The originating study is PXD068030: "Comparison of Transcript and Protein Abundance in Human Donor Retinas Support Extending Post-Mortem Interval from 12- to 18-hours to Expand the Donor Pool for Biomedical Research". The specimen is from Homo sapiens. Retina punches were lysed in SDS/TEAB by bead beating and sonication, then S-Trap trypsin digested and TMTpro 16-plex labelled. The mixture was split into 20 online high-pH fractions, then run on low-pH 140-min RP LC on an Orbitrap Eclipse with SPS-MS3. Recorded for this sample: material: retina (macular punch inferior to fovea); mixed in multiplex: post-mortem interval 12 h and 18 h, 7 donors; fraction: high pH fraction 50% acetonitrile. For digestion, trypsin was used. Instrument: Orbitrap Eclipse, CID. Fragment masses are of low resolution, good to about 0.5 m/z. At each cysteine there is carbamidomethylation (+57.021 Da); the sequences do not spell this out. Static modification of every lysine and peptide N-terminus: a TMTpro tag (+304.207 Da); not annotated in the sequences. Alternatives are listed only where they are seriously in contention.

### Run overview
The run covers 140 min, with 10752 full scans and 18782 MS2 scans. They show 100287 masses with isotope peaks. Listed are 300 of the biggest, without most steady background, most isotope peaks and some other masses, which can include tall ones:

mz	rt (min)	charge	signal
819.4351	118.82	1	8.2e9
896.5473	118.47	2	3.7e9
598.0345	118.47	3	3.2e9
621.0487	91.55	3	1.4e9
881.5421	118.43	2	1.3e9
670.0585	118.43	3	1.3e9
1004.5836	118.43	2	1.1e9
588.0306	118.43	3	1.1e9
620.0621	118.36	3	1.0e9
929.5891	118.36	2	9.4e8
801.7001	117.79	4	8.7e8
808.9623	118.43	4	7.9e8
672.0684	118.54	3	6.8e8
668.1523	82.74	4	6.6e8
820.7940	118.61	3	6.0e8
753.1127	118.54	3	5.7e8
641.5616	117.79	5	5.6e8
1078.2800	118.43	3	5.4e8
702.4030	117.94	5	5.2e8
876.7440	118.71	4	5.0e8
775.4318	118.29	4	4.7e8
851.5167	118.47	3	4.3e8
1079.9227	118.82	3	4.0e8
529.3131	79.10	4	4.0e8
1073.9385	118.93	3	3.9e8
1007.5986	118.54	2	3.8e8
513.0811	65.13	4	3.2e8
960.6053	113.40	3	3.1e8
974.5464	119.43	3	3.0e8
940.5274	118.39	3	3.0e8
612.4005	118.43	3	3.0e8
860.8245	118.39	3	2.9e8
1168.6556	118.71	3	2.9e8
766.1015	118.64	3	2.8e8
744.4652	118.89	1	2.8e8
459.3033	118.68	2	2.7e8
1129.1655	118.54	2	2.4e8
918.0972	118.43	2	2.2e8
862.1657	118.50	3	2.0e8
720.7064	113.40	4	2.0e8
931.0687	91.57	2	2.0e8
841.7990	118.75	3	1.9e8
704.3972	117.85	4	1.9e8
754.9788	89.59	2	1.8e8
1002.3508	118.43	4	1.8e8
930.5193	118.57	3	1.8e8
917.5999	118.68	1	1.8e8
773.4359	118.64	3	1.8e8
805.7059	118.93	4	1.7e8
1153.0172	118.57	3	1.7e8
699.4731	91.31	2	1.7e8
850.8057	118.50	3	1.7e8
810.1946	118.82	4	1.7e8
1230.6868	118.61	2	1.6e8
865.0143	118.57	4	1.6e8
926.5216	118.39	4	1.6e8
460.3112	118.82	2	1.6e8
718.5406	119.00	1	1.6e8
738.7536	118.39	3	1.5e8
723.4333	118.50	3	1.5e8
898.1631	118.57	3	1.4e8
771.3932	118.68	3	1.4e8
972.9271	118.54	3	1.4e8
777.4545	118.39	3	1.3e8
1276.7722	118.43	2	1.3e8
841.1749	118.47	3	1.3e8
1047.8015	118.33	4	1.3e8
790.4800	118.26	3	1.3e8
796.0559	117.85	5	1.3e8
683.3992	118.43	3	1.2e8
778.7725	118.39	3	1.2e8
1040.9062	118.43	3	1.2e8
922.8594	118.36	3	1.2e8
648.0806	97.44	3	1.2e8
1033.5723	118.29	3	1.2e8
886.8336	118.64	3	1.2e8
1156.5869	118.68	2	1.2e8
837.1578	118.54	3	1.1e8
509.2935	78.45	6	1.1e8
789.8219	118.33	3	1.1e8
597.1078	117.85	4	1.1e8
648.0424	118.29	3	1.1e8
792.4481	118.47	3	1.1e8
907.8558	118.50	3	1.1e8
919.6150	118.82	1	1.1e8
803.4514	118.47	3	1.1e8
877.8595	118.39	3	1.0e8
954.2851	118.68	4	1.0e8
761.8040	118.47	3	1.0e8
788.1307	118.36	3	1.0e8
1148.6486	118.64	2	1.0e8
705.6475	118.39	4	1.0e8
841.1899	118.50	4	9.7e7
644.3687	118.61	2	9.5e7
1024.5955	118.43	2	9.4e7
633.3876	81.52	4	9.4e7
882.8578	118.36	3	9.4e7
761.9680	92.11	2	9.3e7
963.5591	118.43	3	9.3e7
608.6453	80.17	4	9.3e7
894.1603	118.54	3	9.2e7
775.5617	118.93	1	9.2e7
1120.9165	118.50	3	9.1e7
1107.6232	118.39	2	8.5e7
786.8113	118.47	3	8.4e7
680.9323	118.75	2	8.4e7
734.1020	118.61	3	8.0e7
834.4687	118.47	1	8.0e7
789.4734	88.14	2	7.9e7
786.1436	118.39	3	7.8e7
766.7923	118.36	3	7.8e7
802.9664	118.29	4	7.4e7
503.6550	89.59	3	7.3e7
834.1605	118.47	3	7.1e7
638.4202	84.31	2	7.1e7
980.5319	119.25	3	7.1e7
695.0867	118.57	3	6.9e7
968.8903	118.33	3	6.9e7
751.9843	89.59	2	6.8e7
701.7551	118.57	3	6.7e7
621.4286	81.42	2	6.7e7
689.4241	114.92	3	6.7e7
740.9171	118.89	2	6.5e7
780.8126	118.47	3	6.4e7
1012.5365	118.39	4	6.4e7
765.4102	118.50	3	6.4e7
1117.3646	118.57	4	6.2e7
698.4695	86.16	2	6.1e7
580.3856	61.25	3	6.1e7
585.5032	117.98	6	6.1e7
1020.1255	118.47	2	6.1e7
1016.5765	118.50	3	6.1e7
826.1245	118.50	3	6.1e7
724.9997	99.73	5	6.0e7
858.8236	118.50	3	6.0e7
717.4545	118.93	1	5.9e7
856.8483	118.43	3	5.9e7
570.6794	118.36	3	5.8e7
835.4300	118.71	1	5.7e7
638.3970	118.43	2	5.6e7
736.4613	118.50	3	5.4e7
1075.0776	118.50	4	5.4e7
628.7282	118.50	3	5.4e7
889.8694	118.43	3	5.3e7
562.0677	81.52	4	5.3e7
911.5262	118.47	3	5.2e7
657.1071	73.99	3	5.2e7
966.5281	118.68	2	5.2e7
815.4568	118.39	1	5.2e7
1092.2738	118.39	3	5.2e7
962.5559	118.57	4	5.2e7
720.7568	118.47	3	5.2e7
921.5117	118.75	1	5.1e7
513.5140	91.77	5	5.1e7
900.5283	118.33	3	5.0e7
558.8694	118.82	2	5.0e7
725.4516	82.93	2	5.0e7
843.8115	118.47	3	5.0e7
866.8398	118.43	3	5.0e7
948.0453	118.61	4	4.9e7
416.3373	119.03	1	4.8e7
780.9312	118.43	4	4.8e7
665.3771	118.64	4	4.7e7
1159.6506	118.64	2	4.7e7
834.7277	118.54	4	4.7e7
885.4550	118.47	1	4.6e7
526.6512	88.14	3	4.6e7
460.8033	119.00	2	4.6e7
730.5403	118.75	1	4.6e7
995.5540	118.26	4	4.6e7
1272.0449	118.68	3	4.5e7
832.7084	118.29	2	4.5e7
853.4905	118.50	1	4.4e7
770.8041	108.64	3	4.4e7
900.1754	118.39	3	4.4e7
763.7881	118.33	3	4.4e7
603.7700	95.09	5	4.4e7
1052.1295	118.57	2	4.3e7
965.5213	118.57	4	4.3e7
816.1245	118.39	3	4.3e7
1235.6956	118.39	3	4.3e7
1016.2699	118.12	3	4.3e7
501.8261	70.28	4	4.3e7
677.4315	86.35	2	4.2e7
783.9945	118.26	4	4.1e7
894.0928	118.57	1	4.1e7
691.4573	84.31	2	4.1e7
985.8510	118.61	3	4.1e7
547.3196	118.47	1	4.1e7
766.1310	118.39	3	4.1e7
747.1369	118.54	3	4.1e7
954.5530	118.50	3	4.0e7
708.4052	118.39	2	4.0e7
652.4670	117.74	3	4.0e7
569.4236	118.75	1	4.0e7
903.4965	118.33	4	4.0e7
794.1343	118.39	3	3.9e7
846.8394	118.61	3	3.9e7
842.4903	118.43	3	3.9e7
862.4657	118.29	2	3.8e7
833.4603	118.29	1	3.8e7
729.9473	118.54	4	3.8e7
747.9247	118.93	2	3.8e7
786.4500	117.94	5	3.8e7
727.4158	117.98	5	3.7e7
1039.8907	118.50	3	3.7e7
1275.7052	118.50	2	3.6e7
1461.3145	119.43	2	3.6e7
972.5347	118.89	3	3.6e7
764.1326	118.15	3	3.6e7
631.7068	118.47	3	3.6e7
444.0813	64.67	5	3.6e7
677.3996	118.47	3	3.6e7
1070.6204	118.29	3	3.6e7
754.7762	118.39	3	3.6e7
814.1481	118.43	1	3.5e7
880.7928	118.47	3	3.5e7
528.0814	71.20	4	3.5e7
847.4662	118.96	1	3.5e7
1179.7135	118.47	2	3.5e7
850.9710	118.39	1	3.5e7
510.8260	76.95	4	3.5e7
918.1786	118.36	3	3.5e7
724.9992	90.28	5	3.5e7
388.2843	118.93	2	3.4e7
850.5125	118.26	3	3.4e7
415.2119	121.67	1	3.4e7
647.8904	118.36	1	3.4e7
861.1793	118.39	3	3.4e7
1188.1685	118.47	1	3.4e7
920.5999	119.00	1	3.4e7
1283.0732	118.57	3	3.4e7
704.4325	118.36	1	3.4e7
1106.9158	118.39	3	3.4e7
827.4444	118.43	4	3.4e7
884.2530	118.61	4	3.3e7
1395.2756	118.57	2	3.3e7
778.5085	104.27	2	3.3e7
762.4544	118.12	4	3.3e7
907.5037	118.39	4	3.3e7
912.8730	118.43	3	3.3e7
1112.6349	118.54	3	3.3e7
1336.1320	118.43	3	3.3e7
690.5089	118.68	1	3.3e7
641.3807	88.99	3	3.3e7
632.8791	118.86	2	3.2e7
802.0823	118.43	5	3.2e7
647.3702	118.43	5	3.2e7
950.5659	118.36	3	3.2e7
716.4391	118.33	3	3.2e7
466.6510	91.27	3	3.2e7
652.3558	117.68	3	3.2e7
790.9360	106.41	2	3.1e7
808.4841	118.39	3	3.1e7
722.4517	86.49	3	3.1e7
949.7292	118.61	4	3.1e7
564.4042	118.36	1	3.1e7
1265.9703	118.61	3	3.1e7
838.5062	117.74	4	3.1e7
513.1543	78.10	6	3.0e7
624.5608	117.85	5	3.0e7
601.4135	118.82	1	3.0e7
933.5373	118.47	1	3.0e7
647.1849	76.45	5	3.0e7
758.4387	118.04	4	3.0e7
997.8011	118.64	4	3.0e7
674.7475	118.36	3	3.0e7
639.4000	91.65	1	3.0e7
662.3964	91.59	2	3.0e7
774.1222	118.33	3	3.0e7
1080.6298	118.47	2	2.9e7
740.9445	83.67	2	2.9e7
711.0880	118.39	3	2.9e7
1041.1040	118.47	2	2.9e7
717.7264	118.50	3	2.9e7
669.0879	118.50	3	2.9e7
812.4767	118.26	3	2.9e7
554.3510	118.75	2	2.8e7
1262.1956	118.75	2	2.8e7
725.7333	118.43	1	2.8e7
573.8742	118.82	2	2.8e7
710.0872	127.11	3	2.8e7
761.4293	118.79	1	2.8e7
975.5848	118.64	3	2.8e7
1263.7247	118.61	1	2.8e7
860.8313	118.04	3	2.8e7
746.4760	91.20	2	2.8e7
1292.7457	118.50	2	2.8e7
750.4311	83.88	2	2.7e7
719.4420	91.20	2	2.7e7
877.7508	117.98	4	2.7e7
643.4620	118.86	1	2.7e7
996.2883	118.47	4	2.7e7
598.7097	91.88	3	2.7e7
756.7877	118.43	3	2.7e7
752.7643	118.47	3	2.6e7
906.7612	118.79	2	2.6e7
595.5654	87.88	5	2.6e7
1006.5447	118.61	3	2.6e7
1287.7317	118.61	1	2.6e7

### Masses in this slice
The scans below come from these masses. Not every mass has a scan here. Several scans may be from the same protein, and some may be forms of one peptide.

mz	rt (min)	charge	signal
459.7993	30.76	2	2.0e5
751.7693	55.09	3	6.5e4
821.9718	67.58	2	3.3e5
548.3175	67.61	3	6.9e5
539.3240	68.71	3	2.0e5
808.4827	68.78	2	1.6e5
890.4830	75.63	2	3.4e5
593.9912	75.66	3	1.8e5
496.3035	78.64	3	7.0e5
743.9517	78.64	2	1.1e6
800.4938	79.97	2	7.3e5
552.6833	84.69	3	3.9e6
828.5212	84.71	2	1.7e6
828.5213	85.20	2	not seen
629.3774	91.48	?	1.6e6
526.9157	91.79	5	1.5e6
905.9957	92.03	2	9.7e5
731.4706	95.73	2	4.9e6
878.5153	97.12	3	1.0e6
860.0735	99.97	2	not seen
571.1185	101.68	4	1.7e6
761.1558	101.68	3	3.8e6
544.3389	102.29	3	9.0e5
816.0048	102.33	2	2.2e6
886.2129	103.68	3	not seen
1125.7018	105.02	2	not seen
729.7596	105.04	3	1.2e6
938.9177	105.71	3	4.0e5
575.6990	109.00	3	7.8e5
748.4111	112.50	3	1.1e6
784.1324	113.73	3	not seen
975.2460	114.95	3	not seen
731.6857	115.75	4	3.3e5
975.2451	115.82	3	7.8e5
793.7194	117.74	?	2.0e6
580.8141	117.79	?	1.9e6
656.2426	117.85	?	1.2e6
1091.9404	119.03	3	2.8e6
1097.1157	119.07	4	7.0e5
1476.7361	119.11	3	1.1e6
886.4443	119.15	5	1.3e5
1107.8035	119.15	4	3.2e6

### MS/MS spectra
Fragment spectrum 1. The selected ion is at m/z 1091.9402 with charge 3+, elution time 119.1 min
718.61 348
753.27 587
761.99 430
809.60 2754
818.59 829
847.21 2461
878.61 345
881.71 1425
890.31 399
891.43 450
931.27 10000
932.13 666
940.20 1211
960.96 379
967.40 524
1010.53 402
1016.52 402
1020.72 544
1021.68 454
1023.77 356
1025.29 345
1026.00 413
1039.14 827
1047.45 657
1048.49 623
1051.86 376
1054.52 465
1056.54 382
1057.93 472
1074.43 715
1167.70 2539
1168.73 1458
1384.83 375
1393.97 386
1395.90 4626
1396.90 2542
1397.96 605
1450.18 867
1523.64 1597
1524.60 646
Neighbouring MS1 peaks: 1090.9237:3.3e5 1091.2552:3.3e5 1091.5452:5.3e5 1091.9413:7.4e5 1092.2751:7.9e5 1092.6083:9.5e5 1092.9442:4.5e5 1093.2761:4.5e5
Top hit: FVDVLGLEEESLGSVPAPACALLLLFPL, about even
Fragment annotation:
818.59,b12++
847.21,b13++
878.61,b5+
881.71,b14-H2O++ or y8-H2O+
931.27,b15-H2O++
940.20,b15++
1395.90,y13+
1396.90,y13+ isotope
1450.18,b25++
1523.64,b26++

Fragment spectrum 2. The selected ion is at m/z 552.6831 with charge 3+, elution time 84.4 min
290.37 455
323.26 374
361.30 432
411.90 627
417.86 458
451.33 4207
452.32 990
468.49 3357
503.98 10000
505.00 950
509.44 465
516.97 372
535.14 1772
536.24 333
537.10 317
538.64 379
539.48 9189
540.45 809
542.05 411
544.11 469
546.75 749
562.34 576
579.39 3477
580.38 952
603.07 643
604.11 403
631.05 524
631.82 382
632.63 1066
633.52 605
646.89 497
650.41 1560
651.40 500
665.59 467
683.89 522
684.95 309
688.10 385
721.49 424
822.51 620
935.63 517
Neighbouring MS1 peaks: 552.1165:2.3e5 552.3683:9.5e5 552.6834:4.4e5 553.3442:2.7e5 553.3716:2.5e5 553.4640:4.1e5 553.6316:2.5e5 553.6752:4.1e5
Top hit: FLSAVLAAQK, almost certain
Fragment annotation:
361.30,y4++
411.90,b5++
417.86,y5++
451.33,y1+
468.49,b6++
503.98,b7++
539.48,b8++
562.34,y2-NH3+
579.39,y2+
580.38,y2+ isotope
603.07,y9++
650.41,y3+
651.40,y3+ isotope
721.49,y4+
822.51,b5+
935.63,b6+

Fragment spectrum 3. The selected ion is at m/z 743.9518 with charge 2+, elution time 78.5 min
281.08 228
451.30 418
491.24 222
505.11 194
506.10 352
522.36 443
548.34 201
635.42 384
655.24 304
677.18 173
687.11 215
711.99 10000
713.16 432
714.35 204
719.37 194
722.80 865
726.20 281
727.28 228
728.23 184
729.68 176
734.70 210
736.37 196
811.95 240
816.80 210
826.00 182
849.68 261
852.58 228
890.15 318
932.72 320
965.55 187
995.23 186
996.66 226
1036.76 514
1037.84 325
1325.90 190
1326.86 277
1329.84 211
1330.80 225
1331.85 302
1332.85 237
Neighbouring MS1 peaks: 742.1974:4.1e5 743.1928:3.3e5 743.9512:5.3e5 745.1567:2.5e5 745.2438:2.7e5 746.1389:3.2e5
Top hit: WM(ox)LTLAK, highly likely
Fragment annotation:
451.30,y1+
491.24,b1+
522.36,y2+
635.42,y3+
849.68,y5+
852.58,b4+
965.55,b5+
996.66,y6+
1036.76,b6+
1037.84,b6+ isotope

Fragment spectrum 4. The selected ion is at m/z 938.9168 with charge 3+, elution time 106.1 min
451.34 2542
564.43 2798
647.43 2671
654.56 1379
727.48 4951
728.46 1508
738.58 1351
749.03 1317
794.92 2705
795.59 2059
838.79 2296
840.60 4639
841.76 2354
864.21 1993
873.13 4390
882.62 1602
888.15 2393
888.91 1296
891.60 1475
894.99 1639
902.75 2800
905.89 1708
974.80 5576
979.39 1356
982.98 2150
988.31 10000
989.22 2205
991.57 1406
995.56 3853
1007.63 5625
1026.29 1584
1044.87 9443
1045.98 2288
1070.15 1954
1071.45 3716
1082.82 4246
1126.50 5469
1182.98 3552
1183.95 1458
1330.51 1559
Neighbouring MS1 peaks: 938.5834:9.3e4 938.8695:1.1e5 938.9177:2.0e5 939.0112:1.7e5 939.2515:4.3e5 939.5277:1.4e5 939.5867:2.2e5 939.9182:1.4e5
Top hit: SKPILCPALSSLVIYLK, almost certain
Fragment annotation:
451.34,y1+
564.43,y2+
654.56,b6++
727.48,y3+
728.46,y3+ isotope
738.58,b8++
794.92,b9++
838.79,b10++
840.60,y4+
841.76,y4+ isotope
873.13,b11-H2O++
979.39,b13-H2O++
988.31,b13++
1044.87,b14++
1126.50,b15++
1182.98,b16++

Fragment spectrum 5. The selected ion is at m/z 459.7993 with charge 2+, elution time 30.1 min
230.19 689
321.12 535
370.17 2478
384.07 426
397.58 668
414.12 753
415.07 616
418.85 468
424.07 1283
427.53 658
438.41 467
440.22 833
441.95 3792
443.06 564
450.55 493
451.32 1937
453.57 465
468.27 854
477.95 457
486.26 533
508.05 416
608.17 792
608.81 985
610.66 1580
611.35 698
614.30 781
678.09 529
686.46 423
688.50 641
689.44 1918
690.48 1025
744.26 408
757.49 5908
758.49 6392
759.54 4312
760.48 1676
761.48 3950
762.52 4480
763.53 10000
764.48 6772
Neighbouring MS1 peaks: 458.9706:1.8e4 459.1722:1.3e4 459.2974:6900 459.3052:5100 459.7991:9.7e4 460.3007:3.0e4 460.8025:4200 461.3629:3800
Top hit: no peptide assigned

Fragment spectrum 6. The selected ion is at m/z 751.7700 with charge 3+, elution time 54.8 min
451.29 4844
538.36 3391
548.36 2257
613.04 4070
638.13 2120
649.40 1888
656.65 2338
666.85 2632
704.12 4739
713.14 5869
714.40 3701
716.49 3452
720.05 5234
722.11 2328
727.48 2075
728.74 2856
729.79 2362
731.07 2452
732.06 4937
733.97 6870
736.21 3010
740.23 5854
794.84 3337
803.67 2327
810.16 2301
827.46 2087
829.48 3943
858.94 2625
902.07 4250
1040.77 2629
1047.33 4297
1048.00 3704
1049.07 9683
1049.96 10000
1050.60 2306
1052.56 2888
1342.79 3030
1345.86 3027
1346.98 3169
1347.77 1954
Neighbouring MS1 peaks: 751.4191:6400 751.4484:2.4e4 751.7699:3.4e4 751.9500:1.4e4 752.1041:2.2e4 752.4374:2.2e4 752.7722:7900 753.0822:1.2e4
Top hit: SKAEAESLYQSK, highly likely
Fragment annotation:
451.29,y1+
538.36,y2+
548.36,b5++
613.04,b6++
649.40,y3-NH3+
656.65,b7++
704.12,b8-H2O++
713.14,b8++
794.84,b9++
829.48,y4+
858.94,b10++
902.07,b11++

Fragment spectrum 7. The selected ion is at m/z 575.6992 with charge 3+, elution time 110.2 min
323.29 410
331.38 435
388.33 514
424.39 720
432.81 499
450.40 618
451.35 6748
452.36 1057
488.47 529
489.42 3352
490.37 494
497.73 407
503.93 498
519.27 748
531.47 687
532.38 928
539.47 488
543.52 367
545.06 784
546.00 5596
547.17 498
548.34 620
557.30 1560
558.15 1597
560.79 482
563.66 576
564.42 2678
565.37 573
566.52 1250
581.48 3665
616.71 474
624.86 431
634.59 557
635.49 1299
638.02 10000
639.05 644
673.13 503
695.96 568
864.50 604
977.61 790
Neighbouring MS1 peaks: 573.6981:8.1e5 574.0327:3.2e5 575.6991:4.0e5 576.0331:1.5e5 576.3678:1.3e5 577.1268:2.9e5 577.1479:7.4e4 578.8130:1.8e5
Top hit: PLSDFILALK, almost certain
Fragment annotation:
432.81,b5++
451.35,y1+
452.36,y1+ isotope
489.42,b6++
546.00,b7++
564.42,y2+
565.37,y2+ isotope
581.48,b8++
635.49,y3+
638.02,b9++
864.50,b5+
977.61,b6+

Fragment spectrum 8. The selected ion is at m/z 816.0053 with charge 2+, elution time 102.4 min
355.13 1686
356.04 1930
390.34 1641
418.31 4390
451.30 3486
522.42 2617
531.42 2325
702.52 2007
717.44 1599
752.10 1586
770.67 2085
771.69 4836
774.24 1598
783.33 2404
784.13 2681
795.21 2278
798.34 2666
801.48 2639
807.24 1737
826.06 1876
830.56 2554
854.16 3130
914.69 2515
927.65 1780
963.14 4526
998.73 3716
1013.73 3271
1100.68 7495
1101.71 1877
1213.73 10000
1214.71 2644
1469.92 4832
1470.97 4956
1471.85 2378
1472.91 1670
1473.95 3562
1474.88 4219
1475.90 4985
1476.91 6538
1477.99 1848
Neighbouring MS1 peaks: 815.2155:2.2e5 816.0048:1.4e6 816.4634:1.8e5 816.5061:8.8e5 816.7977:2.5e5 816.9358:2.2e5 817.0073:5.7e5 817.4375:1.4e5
Top hit: LLGNVLVCVLAR, almost certain
Fragment annotation:
390.34,a1+
418.31,b1+
522.42,y9++
531.42,b2+
702.52,b4+
717.44,y6+
801.48,b5+
807.24,p-H2O++
830.56,y7+
914.69,b6+
1013.73,b7+
1100.68,y10+
1101.71,y10+ isotope
1213.73,y11+
1214.71,y11+ isotope

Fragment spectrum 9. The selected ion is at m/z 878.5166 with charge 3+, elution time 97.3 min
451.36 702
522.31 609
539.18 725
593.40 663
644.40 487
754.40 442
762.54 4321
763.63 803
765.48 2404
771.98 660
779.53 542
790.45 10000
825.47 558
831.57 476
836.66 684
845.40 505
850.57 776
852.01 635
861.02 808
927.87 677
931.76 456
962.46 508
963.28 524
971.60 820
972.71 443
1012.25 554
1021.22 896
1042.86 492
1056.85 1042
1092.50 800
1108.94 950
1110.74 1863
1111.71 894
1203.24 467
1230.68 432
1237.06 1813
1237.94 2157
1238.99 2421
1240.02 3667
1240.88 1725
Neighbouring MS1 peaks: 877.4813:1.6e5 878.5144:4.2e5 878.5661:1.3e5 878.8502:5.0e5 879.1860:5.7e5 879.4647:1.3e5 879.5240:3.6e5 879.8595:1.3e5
Top hit: LWNLMEKPFSSVAAK, almost certain
Fragment annotation:
451.36,y1+
522.31,y2+
593.40,y3+
762.54,b7++
771.98,y9++
779.53,y5+
831.57,b4+
836.66,y10++
971.60,b11++
1012.25,b12-H2O++
1021.22,b12++
1056.85,b13++
1108.94,y14++
1110.74,y8+
1111.71,y8+ isotope

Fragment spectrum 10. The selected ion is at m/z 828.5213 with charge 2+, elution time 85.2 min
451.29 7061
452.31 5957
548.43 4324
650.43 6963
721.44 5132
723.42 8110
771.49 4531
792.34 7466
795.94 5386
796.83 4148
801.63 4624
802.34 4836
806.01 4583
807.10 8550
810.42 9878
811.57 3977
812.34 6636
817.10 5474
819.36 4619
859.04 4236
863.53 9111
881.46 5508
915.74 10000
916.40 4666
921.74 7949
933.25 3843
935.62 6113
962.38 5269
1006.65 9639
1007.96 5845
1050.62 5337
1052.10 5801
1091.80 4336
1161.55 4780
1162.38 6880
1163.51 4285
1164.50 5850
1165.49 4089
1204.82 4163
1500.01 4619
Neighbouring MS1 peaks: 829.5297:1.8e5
The same neutral mass as scan 2, in a different charge state. Recurring here: that scan's b6+, y1+, y3+ and y4+.
Top hit: FLSAVLAAQK, almost certain
Fragment annotation:
451.29,y1+
650.43,y3+
721.44,y4+
723.42,b4+
819.36,p-H2O++
935.62,b6+
1006.65,b7+
1091.80,y8+
1204.82,y9+

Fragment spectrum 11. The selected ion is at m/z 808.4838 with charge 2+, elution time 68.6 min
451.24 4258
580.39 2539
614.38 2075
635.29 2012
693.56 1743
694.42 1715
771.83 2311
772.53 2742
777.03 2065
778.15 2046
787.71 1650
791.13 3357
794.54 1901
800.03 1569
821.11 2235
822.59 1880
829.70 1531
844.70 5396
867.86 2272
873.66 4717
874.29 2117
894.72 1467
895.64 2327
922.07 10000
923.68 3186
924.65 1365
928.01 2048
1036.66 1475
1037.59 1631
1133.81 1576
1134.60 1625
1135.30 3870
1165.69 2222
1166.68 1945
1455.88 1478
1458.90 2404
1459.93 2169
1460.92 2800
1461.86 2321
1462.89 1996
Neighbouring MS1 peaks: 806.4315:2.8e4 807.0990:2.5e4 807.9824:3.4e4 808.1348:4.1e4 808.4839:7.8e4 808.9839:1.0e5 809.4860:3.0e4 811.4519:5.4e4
Top hit: QFLETIEK, highly likely
Fragment annotation:
451.24,y1+
580.39,b2+ or y2+
693.56,y3+ or b3+
794.54,y4+
822.59,b4+
923.68,y5+
924.65,y5+ isotope
1036.66,y6+ or b6+
1165.69,b7+
1166.68,b7+ isotope

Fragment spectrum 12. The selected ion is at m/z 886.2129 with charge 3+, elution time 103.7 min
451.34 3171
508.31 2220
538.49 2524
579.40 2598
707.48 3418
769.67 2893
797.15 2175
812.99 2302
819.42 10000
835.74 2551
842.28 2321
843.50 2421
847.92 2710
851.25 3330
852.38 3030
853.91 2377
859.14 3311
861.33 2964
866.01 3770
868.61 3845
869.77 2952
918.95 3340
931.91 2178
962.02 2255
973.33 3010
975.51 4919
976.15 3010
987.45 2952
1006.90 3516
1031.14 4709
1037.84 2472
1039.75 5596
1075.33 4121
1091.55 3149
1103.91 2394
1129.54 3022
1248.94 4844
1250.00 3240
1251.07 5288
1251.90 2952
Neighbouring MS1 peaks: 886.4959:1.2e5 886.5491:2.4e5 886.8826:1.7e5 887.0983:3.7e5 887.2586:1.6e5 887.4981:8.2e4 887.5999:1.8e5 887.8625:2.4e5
Top hit: ILIKLSSTWEGIQAGK, highly likely
Fragment annotation:
451.34,y1+
508.31,y2+
579.40,y3+
707.48,y4+
918.95,b11++
975.51,b12++
1006.90,y13++ or y7+
1039.75,b13++
1075.33,b14++
1103.91,b15++

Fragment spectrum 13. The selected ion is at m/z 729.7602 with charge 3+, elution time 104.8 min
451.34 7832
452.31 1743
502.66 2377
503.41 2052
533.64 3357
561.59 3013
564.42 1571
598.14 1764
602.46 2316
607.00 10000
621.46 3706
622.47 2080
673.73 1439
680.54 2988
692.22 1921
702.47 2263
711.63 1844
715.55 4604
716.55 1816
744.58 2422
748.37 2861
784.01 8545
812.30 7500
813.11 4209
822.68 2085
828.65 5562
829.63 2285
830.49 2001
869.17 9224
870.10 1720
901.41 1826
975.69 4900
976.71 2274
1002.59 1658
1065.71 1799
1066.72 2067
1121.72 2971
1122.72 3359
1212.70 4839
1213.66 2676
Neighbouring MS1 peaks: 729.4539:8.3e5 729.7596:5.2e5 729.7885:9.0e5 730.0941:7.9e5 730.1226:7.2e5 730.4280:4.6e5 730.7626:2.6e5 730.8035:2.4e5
Top hit: ALLLLFPLTAQHENFR, almost certain
Fragment annotation:
451.34,y7++
602.46,b3+
607.00,y10++
680.54,y11++
702.47,y5+
715.55,b4+
716.55,b4+ isotope
812.30,b12++
828.65,b5+
829.63,b5+ isotope
830.49,y6+
901.41,y7+
975.69,b6+
976.71,b6+ isotope
1002.59,y8+
1212.70,y10+
1213.66,y10+ isotope

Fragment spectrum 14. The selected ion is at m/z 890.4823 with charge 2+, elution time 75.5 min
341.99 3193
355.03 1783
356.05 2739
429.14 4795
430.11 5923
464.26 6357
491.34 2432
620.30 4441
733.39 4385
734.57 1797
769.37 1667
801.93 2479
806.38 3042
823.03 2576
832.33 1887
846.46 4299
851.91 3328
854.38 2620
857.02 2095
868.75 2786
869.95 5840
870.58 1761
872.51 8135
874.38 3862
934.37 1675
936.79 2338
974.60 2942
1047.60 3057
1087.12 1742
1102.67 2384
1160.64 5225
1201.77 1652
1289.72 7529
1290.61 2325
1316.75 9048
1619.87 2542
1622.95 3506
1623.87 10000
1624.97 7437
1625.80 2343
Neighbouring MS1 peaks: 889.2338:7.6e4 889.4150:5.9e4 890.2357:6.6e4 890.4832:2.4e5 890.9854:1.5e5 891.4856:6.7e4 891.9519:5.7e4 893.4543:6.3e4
Top hit: WELLQQVDTSTR, almost certain
Fragment annotation:
464.26,y4+
491.34,b1+
620.30,b2+
733.39,b3+
734.57,b3+ isotope
806.38,y7+
846.46,b4+
934.37,y8+
974.60,b5+
1047.60,y9+
1102.67,b6+
1160.64,y10+
1201.77,b7+
1289.72,y11+
1290.61,y11+ isotope
1316.75,b8+

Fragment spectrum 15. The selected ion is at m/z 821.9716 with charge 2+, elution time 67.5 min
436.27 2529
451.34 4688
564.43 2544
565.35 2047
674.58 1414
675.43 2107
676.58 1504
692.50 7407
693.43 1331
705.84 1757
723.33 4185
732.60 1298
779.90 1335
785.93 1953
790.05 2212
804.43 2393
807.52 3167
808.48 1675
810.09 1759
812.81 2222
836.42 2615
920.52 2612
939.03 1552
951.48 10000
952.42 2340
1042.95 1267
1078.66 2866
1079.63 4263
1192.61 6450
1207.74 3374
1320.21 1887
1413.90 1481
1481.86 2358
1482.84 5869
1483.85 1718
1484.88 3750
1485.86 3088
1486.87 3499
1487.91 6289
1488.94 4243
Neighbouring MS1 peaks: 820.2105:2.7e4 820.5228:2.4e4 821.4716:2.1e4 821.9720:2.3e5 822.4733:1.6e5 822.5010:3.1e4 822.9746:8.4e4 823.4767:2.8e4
Top hit: MESALDQLK, almost certain
Fragment annotation:
436.27,b1+
451.34,y1+
564.43,y2+
565.35,b2+
675.43,y3-NH3+
692.50,y3+
693.43,y3+ isotope
723.33,b4+
807.52,y4+
808.48,y4+ isotope
812.81,p-H2O++
836.42,b5+
920.52,y5+
951.48,b6+
952.42,b6+ isotope
1078.66,y7+
1079.63,b7+
1192.61,b8+
1207.74,y8+

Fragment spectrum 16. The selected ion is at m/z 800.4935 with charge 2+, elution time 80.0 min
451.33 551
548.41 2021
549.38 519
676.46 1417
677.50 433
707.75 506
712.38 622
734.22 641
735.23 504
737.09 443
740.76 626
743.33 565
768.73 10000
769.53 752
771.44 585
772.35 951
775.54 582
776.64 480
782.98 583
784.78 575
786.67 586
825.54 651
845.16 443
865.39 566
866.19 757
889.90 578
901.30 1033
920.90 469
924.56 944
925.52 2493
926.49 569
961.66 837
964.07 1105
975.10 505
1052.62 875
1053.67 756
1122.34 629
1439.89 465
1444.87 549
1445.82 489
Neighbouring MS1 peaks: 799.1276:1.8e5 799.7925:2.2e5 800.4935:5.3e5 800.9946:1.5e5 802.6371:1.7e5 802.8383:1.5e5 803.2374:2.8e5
Top hit: M(ox)FLLVGAPK, highly likely
Fragment annotation:
451.33,y1+
548.41,y2+
549.38,y2+ isotope
676.46,y4+
677.50,y4+ isotope
712.38,b3+
775.54,y5+
825.54,b4+
924.56,b5+
1052.62,b7+

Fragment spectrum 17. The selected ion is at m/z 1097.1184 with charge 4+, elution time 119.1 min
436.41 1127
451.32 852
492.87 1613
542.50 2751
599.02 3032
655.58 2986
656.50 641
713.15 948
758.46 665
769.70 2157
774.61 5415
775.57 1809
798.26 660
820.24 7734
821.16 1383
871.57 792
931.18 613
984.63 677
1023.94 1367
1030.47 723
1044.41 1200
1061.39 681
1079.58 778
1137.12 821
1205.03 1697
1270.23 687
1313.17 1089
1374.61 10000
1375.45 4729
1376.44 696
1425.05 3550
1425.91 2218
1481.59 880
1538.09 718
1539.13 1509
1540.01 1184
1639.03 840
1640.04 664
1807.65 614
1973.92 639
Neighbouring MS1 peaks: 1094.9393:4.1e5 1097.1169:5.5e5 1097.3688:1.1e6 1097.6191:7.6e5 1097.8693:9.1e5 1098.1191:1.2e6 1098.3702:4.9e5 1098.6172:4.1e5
Top hit: DQPIILVLLDITPMMGVLDGVLMELQDCALPLLK, highly likely
Fragment annotation:
436.41,b5++
451.32,y1+
492.87,b6++
542.50,b7++
599.02,b8++
655.58,b9++
713.15,b10++
758.46,b4+
769.70,b11++
774.61,y4+
775.57,y4+ isotope
820.24,b12++
871.57,b5+
984.63,b6+
1374.61,y22++
1425.05,y23++ or b10+
1481.59,y24++
1538.09,b11+
1539.13,y25++
1639.03,b12+
1640.04,b12+ isotope

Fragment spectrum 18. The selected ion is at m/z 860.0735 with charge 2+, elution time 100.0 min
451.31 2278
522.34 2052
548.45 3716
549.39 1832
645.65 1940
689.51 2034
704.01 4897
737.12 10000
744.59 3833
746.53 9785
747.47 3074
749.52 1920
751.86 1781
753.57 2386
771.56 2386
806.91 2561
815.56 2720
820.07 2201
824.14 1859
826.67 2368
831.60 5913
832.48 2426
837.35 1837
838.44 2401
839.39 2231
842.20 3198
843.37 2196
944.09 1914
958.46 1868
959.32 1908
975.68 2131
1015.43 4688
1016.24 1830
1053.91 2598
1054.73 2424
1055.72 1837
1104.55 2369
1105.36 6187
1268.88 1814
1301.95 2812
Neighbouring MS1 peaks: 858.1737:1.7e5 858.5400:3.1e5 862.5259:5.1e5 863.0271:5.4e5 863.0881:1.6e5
Top hit: IGLGVILNLAK, highly likely
Fragment annotation:
451.31,y1+
522.34,y2+
645.65,b4+
744.59,b5+
749.52,y4+
975.68,y6+
1268.88,b10+
1301.95,y10+

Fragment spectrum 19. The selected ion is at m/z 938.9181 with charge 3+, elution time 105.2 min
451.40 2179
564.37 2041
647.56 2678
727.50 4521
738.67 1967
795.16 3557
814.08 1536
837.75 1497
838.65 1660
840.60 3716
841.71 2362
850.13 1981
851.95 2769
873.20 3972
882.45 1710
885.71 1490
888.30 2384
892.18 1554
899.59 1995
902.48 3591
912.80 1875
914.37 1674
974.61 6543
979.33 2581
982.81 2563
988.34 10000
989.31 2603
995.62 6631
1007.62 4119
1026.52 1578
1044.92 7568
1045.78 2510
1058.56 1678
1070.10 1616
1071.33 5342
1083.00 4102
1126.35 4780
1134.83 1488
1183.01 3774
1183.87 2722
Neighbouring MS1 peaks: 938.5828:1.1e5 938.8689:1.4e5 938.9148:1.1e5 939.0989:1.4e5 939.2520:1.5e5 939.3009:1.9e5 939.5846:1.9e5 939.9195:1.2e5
Same precursor as scan 4. Shared peaks include that scan's b13++, b14++, b15++, b16++, y1+, y2+, y3+ and y4+.
Top hit: SKPILCPALSSLVIYLK, almost certain
Fragment annotation:
451.40,y1+
564.37,y2+
727.50,y3+
738.67,b8++
795.16,b9++
838.65,b10++
840.60,y4+
841.71,y4+ isotope
873.20,b11-H2O++
979.33,b13-H2O++
988.34,b13++
1044.92,b14++
1126.35,b15++
1183.01,b16++

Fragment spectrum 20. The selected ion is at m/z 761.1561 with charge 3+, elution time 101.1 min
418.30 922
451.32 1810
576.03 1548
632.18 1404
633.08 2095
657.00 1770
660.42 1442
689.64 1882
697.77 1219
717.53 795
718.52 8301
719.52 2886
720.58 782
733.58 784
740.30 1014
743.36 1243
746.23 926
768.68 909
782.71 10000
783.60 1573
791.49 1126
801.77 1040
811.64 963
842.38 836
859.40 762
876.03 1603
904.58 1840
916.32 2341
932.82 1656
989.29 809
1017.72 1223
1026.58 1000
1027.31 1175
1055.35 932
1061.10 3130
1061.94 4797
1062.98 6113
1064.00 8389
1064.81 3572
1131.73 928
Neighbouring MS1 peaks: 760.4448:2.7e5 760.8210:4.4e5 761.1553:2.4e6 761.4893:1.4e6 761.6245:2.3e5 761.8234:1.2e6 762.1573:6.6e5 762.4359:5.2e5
Top hit: LLEMILNKPGLK, almost certain
Fragment annotation:
418.30,b1+
451.32,y1+
576.03,y5++
633.08,y6++
660.42,b3+
689.64,y7++
718.52,y4+
719.52,y4+ isotope
746.23,y8++
782.71,b8++
791.49,b4+
811.64,y9++
859.40,b10++
876.03,y10++
904.58,b5+
916.32,b11++
932.82,y11++
1017.72,b6+
1131.73,b7+

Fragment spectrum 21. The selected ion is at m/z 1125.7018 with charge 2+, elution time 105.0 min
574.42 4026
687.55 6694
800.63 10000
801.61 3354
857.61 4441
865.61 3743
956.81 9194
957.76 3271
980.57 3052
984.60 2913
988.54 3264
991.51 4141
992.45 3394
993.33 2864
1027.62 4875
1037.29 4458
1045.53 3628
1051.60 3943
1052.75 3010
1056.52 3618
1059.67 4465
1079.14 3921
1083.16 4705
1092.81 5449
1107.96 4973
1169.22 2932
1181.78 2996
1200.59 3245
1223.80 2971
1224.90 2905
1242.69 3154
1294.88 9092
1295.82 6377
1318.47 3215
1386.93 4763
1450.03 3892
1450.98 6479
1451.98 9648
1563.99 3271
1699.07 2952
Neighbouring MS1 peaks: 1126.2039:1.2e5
Top hit: VVALIGVATAADTLVTK, almost certain
Fragment annotation:
574.42,b3+
687.55,b4+
800.63,b5+
801.61,b5+ isotope
857.61,b6+
865.61,y5+
956.81,b7+
957.76,b7+ isotope
980.57,y6+
1027.62,b8+
1051.60,y7+
1052.75,y7+ isotope
1181.78,b10-H2O+
1223.80,y9+
1294.88,y10+
1295.82,y10+ isotope
1450.98,y12+
1563.99,y13+
1699.07,b15+

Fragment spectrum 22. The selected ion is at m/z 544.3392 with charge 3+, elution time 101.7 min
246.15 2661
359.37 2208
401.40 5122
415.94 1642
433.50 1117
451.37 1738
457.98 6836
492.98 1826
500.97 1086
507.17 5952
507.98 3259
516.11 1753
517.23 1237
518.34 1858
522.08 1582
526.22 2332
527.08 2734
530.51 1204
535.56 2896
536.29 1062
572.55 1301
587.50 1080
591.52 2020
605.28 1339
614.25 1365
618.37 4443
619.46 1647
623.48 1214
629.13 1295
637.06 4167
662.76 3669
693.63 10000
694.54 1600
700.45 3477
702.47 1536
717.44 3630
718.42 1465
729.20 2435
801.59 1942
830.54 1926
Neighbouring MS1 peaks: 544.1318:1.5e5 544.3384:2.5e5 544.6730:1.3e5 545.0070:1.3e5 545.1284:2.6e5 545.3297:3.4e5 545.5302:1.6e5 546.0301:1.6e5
Same neutral mass as scan 8, at another charge. Recurring here: scan 8's b4+, b5+, y6+ and y7+.
Top hit: LLGNVLVCVLAR, almost certain
Fragment annotation:
246.15,y2+
359.37,y3+ or y6++
401.40,b5++
415.94,y7++
457.98,b6++
507.17,b7++
587.50,b8++
618.37,y5+
619.46,y5+ isotope
637.06,b9++
693.63,b10++
702.47,b4+
717.44,y6+
718.42,y6+ isotope
729.20,b11++
801.59,b5+
830.54,y7+

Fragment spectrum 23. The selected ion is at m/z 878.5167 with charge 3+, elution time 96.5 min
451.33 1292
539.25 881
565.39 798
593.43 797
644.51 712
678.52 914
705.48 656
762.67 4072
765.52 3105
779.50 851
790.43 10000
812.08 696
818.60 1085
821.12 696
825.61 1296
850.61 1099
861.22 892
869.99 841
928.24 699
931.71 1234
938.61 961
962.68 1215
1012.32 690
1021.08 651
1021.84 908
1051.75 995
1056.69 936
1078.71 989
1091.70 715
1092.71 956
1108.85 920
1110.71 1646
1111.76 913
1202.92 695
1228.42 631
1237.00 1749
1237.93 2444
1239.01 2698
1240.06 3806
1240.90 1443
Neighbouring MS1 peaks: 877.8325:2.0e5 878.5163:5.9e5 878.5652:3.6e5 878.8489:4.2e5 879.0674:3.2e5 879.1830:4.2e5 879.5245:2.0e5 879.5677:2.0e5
The same precursor as scan 9. Recurring here: that scan's b7++, b12++, b13++, y1+, y3+, y5+, y8+ and y14++.
Top hit: LWNLMEKPFSSVAAK, almost certain
Fragment annotation:
451.33,y1+
593.43,y3+
762.67,b7++
779.50,y5+
928.24,b10++
962.68,b5+
1012.32,b12-H2O++
1021.08,b12++
1056.69,b13++
1091.70,b6+
1108.85,y14++
1110.71,y8+
1111.76,y8+ isotope

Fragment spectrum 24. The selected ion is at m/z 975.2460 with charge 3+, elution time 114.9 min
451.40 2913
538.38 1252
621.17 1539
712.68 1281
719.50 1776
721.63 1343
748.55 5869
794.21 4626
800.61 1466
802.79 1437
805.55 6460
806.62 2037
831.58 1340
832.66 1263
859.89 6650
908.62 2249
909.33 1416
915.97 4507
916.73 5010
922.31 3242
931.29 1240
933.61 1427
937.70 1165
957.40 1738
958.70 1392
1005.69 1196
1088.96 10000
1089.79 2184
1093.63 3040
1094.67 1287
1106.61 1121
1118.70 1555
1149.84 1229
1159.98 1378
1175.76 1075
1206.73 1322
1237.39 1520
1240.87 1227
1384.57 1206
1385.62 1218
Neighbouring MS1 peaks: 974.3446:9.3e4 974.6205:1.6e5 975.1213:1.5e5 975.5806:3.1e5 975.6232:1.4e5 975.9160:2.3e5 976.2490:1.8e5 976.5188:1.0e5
Top hit: SITLPVILVNSYLICQGPLSK, almost certain
Fragment annotation:
451.40,y1+
538.38,y2+
621.17,b9++
712.68,b11-H2O++
719.50,b4+
721.63,b11++
748.55,y4+
794.21,b12-H2O++
805.55,y5+
806.62,y5+ isotope
859.89,b13++
915.97,b14++
933.61,y6+
1088.96,b17++
1093.63,y7+
1094.67,y7+ isotope
1159.98,y18++
1206.73,y8+
1237.39,b20++
1240.87,b9+

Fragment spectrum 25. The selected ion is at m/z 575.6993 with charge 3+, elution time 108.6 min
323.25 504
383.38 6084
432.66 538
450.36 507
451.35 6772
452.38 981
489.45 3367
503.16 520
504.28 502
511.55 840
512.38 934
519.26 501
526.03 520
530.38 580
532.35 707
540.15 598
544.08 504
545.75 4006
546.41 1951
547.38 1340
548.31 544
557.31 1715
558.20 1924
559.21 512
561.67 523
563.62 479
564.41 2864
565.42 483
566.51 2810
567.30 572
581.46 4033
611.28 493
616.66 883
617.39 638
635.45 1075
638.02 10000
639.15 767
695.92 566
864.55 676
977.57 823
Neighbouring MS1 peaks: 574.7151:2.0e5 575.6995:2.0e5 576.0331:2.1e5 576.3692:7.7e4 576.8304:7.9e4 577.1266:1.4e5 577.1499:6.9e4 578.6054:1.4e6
Same precursor as scan 7, but 2 min earlier. Shared peaks include scan 7's b6+, b6++, b7++, b8++, b9++, y1+, y2+ and y3+.
Top hit: PLSDFILALK, almost certain
Fragment annotation:
432.66,b5++
451.35,y1+
452.38,y1+ isotope
489.45,b6++
545.75,b7++
564.41,y2+
565.42,y2+ isotope
581.46,b8++
617.39,y3-H2O+
635.45,y3+
638.02,b9++
864.55,b5+
977.57,b6+

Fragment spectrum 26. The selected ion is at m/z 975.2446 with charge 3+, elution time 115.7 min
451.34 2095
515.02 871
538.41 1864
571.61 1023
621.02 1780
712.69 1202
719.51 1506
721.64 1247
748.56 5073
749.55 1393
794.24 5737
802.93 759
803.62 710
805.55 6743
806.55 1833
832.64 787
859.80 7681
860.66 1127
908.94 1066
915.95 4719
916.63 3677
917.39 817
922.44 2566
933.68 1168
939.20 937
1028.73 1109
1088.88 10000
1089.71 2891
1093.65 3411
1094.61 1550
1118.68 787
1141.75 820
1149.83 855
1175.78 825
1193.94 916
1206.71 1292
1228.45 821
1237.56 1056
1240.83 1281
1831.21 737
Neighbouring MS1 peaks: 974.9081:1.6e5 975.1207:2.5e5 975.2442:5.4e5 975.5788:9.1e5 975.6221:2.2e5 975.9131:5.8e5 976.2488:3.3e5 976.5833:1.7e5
Same precursor as scan 24. Shared peaks include scan 24's b20++, y1+, y2+, y4+, y5+, y6+, y7+ and y8+.
Top hit: SITLPVILVNSYLICQGPLSK, almost certain
Fragment annotation:
451.34,y1+
515.02,b7++
538.41,y2+
571.61,b8++
621.02,b9++
712.69,b11-H2O++
719.51,b4+
721.64,b11++
748.56,y4+
749.55,y4+ isotope
794.24,b12-H2O++
802.93,b12++
805.55,y5+
806.55,y5+ isotope
859.80,b13++
915.95,b14++
933.68,y6+
1028.73,b7+
1088.88,b17++
1093.65,y7+
1094.61,y7+ isotope
1141.75,b8+
1193.94,b19++
1206.71,y8+
1228.45,b20-H2O++
1237.56,b20++
1240.83,b9+
1831.21,b14+

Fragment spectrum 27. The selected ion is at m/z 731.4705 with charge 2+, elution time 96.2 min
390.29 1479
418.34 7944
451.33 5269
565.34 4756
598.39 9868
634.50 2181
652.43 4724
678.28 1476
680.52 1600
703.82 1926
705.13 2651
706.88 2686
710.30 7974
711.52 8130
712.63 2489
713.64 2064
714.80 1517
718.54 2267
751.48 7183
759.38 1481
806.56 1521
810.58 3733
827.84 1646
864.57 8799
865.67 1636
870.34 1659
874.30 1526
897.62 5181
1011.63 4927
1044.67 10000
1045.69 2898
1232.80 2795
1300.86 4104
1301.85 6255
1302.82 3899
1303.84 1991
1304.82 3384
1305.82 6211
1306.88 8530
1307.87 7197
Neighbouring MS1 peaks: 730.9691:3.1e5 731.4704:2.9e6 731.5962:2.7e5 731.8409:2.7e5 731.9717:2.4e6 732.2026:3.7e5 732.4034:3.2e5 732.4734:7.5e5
Top hit: LFSVIFK, almost certain
Fragment annotation:
390.29,a1+
418.34,b1+
451.33,y1+
565.34,b2+
598.39,y2+
634.50,b3-H2O+
652.43,b3+
711.52,y3+
712.63,y3+ isotope
751.48,b4+
810.58,y4+
864.57,b5+
865.67,b5+ isotope
897.62,y5+
1011.63,b6+
1044.67,y6+
1045.69,y6+ isotope

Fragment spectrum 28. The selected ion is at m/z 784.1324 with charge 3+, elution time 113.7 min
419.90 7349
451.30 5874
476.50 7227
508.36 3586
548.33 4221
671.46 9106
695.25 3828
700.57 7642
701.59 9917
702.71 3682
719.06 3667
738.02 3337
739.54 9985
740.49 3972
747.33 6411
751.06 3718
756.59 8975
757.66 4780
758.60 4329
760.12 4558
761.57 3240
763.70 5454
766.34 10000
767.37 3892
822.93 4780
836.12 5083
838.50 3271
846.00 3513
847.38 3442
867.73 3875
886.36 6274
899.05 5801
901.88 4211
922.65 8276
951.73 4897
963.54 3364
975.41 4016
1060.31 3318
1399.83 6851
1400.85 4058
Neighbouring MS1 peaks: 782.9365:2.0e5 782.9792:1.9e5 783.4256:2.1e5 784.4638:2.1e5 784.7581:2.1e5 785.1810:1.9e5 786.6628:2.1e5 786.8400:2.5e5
Top hit: VIIAHLPLLICCLQGLGR, highly likely
Fragment annotation:
419.90,b5++
476.50,b6++
700.57,y12++
701.59,b4+
702.71,b4+ isotope
838.50,b5+
951.73,b6+
963.54,y8+
975.41,b14++
1060.31,b16++
1399.83,y12+
1400.85,y12+ isotope

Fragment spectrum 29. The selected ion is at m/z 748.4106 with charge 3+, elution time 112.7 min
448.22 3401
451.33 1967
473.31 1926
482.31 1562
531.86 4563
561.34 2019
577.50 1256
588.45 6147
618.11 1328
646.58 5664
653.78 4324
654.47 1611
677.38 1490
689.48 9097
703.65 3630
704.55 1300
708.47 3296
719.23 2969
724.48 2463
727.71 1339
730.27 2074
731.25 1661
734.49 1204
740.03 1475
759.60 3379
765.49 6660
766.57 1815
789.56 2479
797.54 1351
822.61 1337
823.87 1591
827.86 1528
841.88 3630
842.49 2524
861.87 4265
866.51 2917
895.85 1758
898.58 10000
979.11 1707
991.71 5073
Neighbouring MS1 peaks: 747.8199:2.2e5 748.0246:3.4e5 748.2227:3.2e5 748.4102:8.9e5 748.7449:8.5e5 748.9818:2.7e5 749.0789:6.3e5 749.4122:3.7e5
Top hit: LSTAQSAVLMATGFIWSR, highly likely
Fragment annotation:
448.22,y3+
561.34,y4+
588.45,b9++ or b3-H2O+
653.78,b10++
677.38,b4+
689.48,b11++
708.47,y5+
740.03,b12++
759.60,b13-H2O++
765.49,y6+
766.57,y6+ isotope
841.88,b14++
866.51,y7+
898.58,b15++
991.71,b16++

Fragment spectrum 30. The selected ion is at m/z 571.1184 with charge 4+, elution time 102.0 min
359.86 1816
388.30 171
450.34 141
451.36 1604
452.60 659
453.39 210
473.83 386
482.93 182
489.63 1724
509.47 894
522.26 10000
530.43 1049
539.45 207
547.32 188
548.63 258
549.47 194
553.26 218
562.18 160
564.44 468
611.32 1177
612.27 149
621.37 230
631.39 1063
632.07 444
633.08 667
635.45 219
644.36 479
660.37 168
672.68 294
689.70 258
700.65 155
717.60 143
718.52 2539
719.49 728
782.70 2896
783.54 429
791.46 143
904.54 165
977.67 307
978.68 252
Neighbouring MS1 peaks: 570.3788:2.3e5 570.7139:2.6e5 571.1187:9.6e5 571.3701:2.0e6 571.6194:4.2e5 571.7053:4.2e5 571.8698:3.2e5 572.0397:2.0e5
The same neutral mass as scan 20, in a different charge state. Shared peaks include that scan's b8++, y1+, y4+, y6++ and y7++.
Top hit: LLEMILNKPGLK, almost certain
Fragment annotation:
359.86,y4++
451.36,y1+
509.47,b6++
522.26,b8+++
564.44,y2+
621.37,y3+
633.08,y6++
689.70,y7++
718.52,y4+
719.49,y4+ isotope
782.70,b8++

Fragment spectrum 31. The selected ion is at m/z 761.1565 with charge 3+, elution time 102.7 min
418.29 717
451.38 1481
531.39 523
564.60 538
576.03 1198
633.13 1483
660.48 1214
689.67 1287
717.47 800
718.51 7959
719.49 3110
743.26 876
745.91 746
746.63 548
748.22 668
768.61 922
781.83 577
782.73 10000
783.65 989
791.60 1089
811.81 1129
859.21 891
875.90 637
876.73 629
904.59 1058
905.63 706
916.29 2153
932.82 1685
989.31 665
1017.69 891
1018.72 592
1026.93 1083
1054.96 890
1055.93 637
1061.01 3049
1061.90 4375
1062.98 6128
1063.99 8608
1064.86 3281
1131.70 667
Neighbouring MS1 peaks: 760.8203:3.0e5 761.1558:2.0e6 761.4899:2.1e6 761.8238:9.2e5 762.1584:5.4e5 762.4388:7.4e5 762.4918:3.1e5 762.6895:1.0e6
The same precursor as scan 20, but 2 min later. Recurring here: scan 20's y1+, y4+, y5++, y6++, y7++, y8++, y9++ and y11++.
Top hit: LLEMILNKPGLK, almost certain
Fragment annotation:
418.29,b1+
451.38,y1+
531.39,b2+
564.60,y2+
576.03,y5++
633.13,y6++
660.48,b3+
689.67,y7++
718.51,y4+
719.49,y4+ isotope
745.91,y8++
782.73,b8++
791.60,b4+
811.81,y9++
904.59,b5+
905.63,b5+ isotope
916.29,b11++
932.82,y11++
1017.69,b6+
1018.72,b6+ isotope
1131.70,b7+

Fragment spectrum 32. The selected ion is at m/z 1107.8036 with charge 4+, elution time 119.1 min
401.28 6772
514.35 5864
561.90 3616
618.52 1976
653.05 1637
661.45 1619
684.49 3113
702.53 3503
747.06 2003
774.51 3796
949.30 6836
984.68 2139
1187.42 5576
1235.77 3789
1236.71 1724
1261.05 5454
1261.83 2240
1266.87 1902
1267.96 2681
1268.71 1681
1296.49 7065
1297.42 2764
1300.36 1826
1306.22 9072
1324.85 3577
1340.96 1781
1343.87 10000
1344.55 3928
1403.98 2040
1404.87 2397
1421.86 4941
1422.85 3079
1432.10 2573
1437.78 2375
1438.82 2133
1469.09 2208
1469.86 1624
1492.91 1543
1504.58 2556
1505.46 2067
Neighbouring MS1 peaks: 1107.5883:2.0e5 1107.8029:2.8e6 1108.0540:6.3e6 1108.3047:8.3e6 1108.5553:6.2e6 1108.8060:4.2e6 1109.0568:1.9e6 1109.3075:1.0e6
Top hit: GGELISNFISVAEQFAEEFFAGDVESFLNEYGLLPER, highly likely
Fragment annotation:
401.28,y3+
514.35,y4+
561.90,b8++
618.52,b9++
661.45,b4+
684.49,y6+
747.06,b12++
774.51,b5+
949.30,b15++
984.68,b16++
1187.42,b19++
1235.77,b9+
1236.71,b9+ isotope
1261.05,b20++
1266.87,y22++
1296.49,b21++
1324.85,b22++
1403.98,y24++ or b11-H2O+
1404.87,b11-NH3+
1421.86,b11+
1422.85,b11+ isotope
1432.10,b24++
1437.78,y12+
1438.82,y12+ isotope
1469.09,y25++
1492.91,b12+
1504.58,y26++

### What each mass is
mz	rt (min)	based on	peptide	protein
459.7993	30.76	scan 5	no label	-
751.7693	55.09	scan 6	SKAEAESLYQSK	KRT1 (or a close relative), a contaminant
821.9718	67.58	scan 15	MESALDQLK	TALDO1
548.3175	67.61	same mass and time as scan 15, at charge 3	MESALDQLK	TALDO1
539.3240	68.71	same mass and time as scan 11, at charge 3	QFLETIEK	PDC
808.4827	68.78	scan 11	QFLETIEK	PDC
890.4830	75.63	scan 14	WELLQQVDTSTR	KRT1 (or a close relative), a contaminant
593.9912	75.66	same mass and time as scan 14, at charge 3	WELLQQVDTSTR	KRT1 (or a close relative), a contaminant
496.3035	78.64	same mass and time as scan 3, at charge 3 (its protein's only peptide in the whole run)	WM(ox)LTLAK	CNP (rests on one peptide)
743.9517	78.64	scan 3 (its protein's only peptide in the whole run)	WM(ox)LTLAK	CNP (rests on one peptide)
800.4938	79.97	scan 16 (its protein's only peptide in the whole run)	M(ox)FLLVGAPK	ITGAV (rests on one peptide)
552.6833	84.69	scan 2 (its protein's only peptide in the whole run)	FLSAVLAAQK	OCRL (rests on one peptide)
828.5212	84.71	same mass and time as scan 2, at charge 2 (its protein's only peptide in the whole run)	FLSAVLAAQK	OCRL (rests on one peptide)
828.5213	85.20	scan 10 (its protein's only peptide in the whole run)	FLSAVLAAQK	OCRL (rests on one peptide)
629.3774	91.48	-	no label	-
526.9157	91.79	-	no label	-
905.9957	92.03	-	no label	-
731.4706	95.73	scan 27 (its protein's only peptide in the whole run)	LFSVIFK	PANK4 (rests on one peptide)
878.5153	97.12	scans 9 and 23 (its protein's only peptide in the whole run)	LWNLMEKPFSSVAAK	KCNV2 (rests on one peptide)
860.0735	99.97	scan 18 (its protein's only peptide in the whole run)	IGLGVILNLAK	SARM1 (rests on one peptide)
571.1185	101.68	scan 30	LLEMILNKPGLK	AKR1C2
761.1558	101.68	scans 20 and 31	LLEMILNKPGLK	AKR1C2
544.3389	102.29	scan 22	LLGNVLVCVLAR	HBD (or a close relative)
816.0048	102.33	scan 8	LLGNVLVCVLAR	HBD (or a close relative)
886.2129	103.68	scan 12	ILIKLSSTWEGIQAGK	TALDO1
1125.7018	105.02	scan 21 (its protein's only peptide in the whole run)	VVALIGVATAADTLVTK	ABHD10 (rests on one peptide)
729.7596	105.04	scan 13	ALLLLFPLTAQHENFR	UCHL1
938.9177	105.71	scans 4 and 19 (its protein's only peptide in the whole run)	SKPILCPALSSLVIYLK	PLCD4 (rests on one peptide)
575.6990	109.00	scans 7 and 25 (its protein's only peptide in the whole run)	PLSDFILALK	BCS1L (rests on one peptide)
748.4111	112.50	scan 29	LSTAQSAVLMATGFIWSR	MPC2
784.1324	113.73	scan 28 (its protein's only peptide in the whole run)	VIIAHLPLLICCLQGLGR	PI4KA (rests on one peptide)
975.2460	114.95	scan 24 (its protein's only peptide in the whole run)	SITLPVILVNSYLICQGPLSK	LRIT2 (rests on one peptide)
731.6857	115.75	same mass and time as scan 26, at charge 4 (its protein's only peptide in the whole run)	SITLPVILVNSYLICQGPLSK	LRIT2 (rests on one peptide)
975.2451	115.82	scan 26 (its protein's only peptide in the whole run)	SITLPVILVNSYLICQGPLSK	LRIT2 (rests on one peptide)
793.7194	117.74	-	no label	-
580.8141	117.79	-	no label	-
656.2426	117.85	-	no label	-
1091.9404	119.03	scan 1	FVDVLGLEEESLGSVPAPACALLLLFPL (uncertain)	UCHL1, if the peptide is right
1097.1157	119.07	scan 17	DQPIILVLLDITPMMGVLDGVLMELQDCALPLLK	MDH1
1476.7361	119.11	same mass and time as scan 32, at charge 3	GGELISNFISVAEQFAEEFFAGDVESFLNEYGLLPER	PDC
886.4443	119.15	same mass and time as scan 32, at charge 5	GGELISNFISVAEQFAEEFFAGDVESFLNEYGLLPER	PDC
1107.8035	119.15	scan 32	GGELISNFISVAEQFAEEFFAGDVESFLNEYGLLPER	PDC

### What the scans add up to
- Scans 6 and 14: 2 peptides of Keratin, type II cytoskeletal 1 (KRT1, P04264), a common contaminant. These scans cover residues 212-223 and 365-376 of its 644 residues.
- Scans 11 and 32: 2 peptides of Phosducin (PDC, P20941). These scans cover residues 122-129 and 194-230 of its 246 residues.
- Scans 12 and 15: 2 peptides of Transaldolase (TALDO1, P37837). These scans cover residues 11-19 and 139-154 of its 337 residues.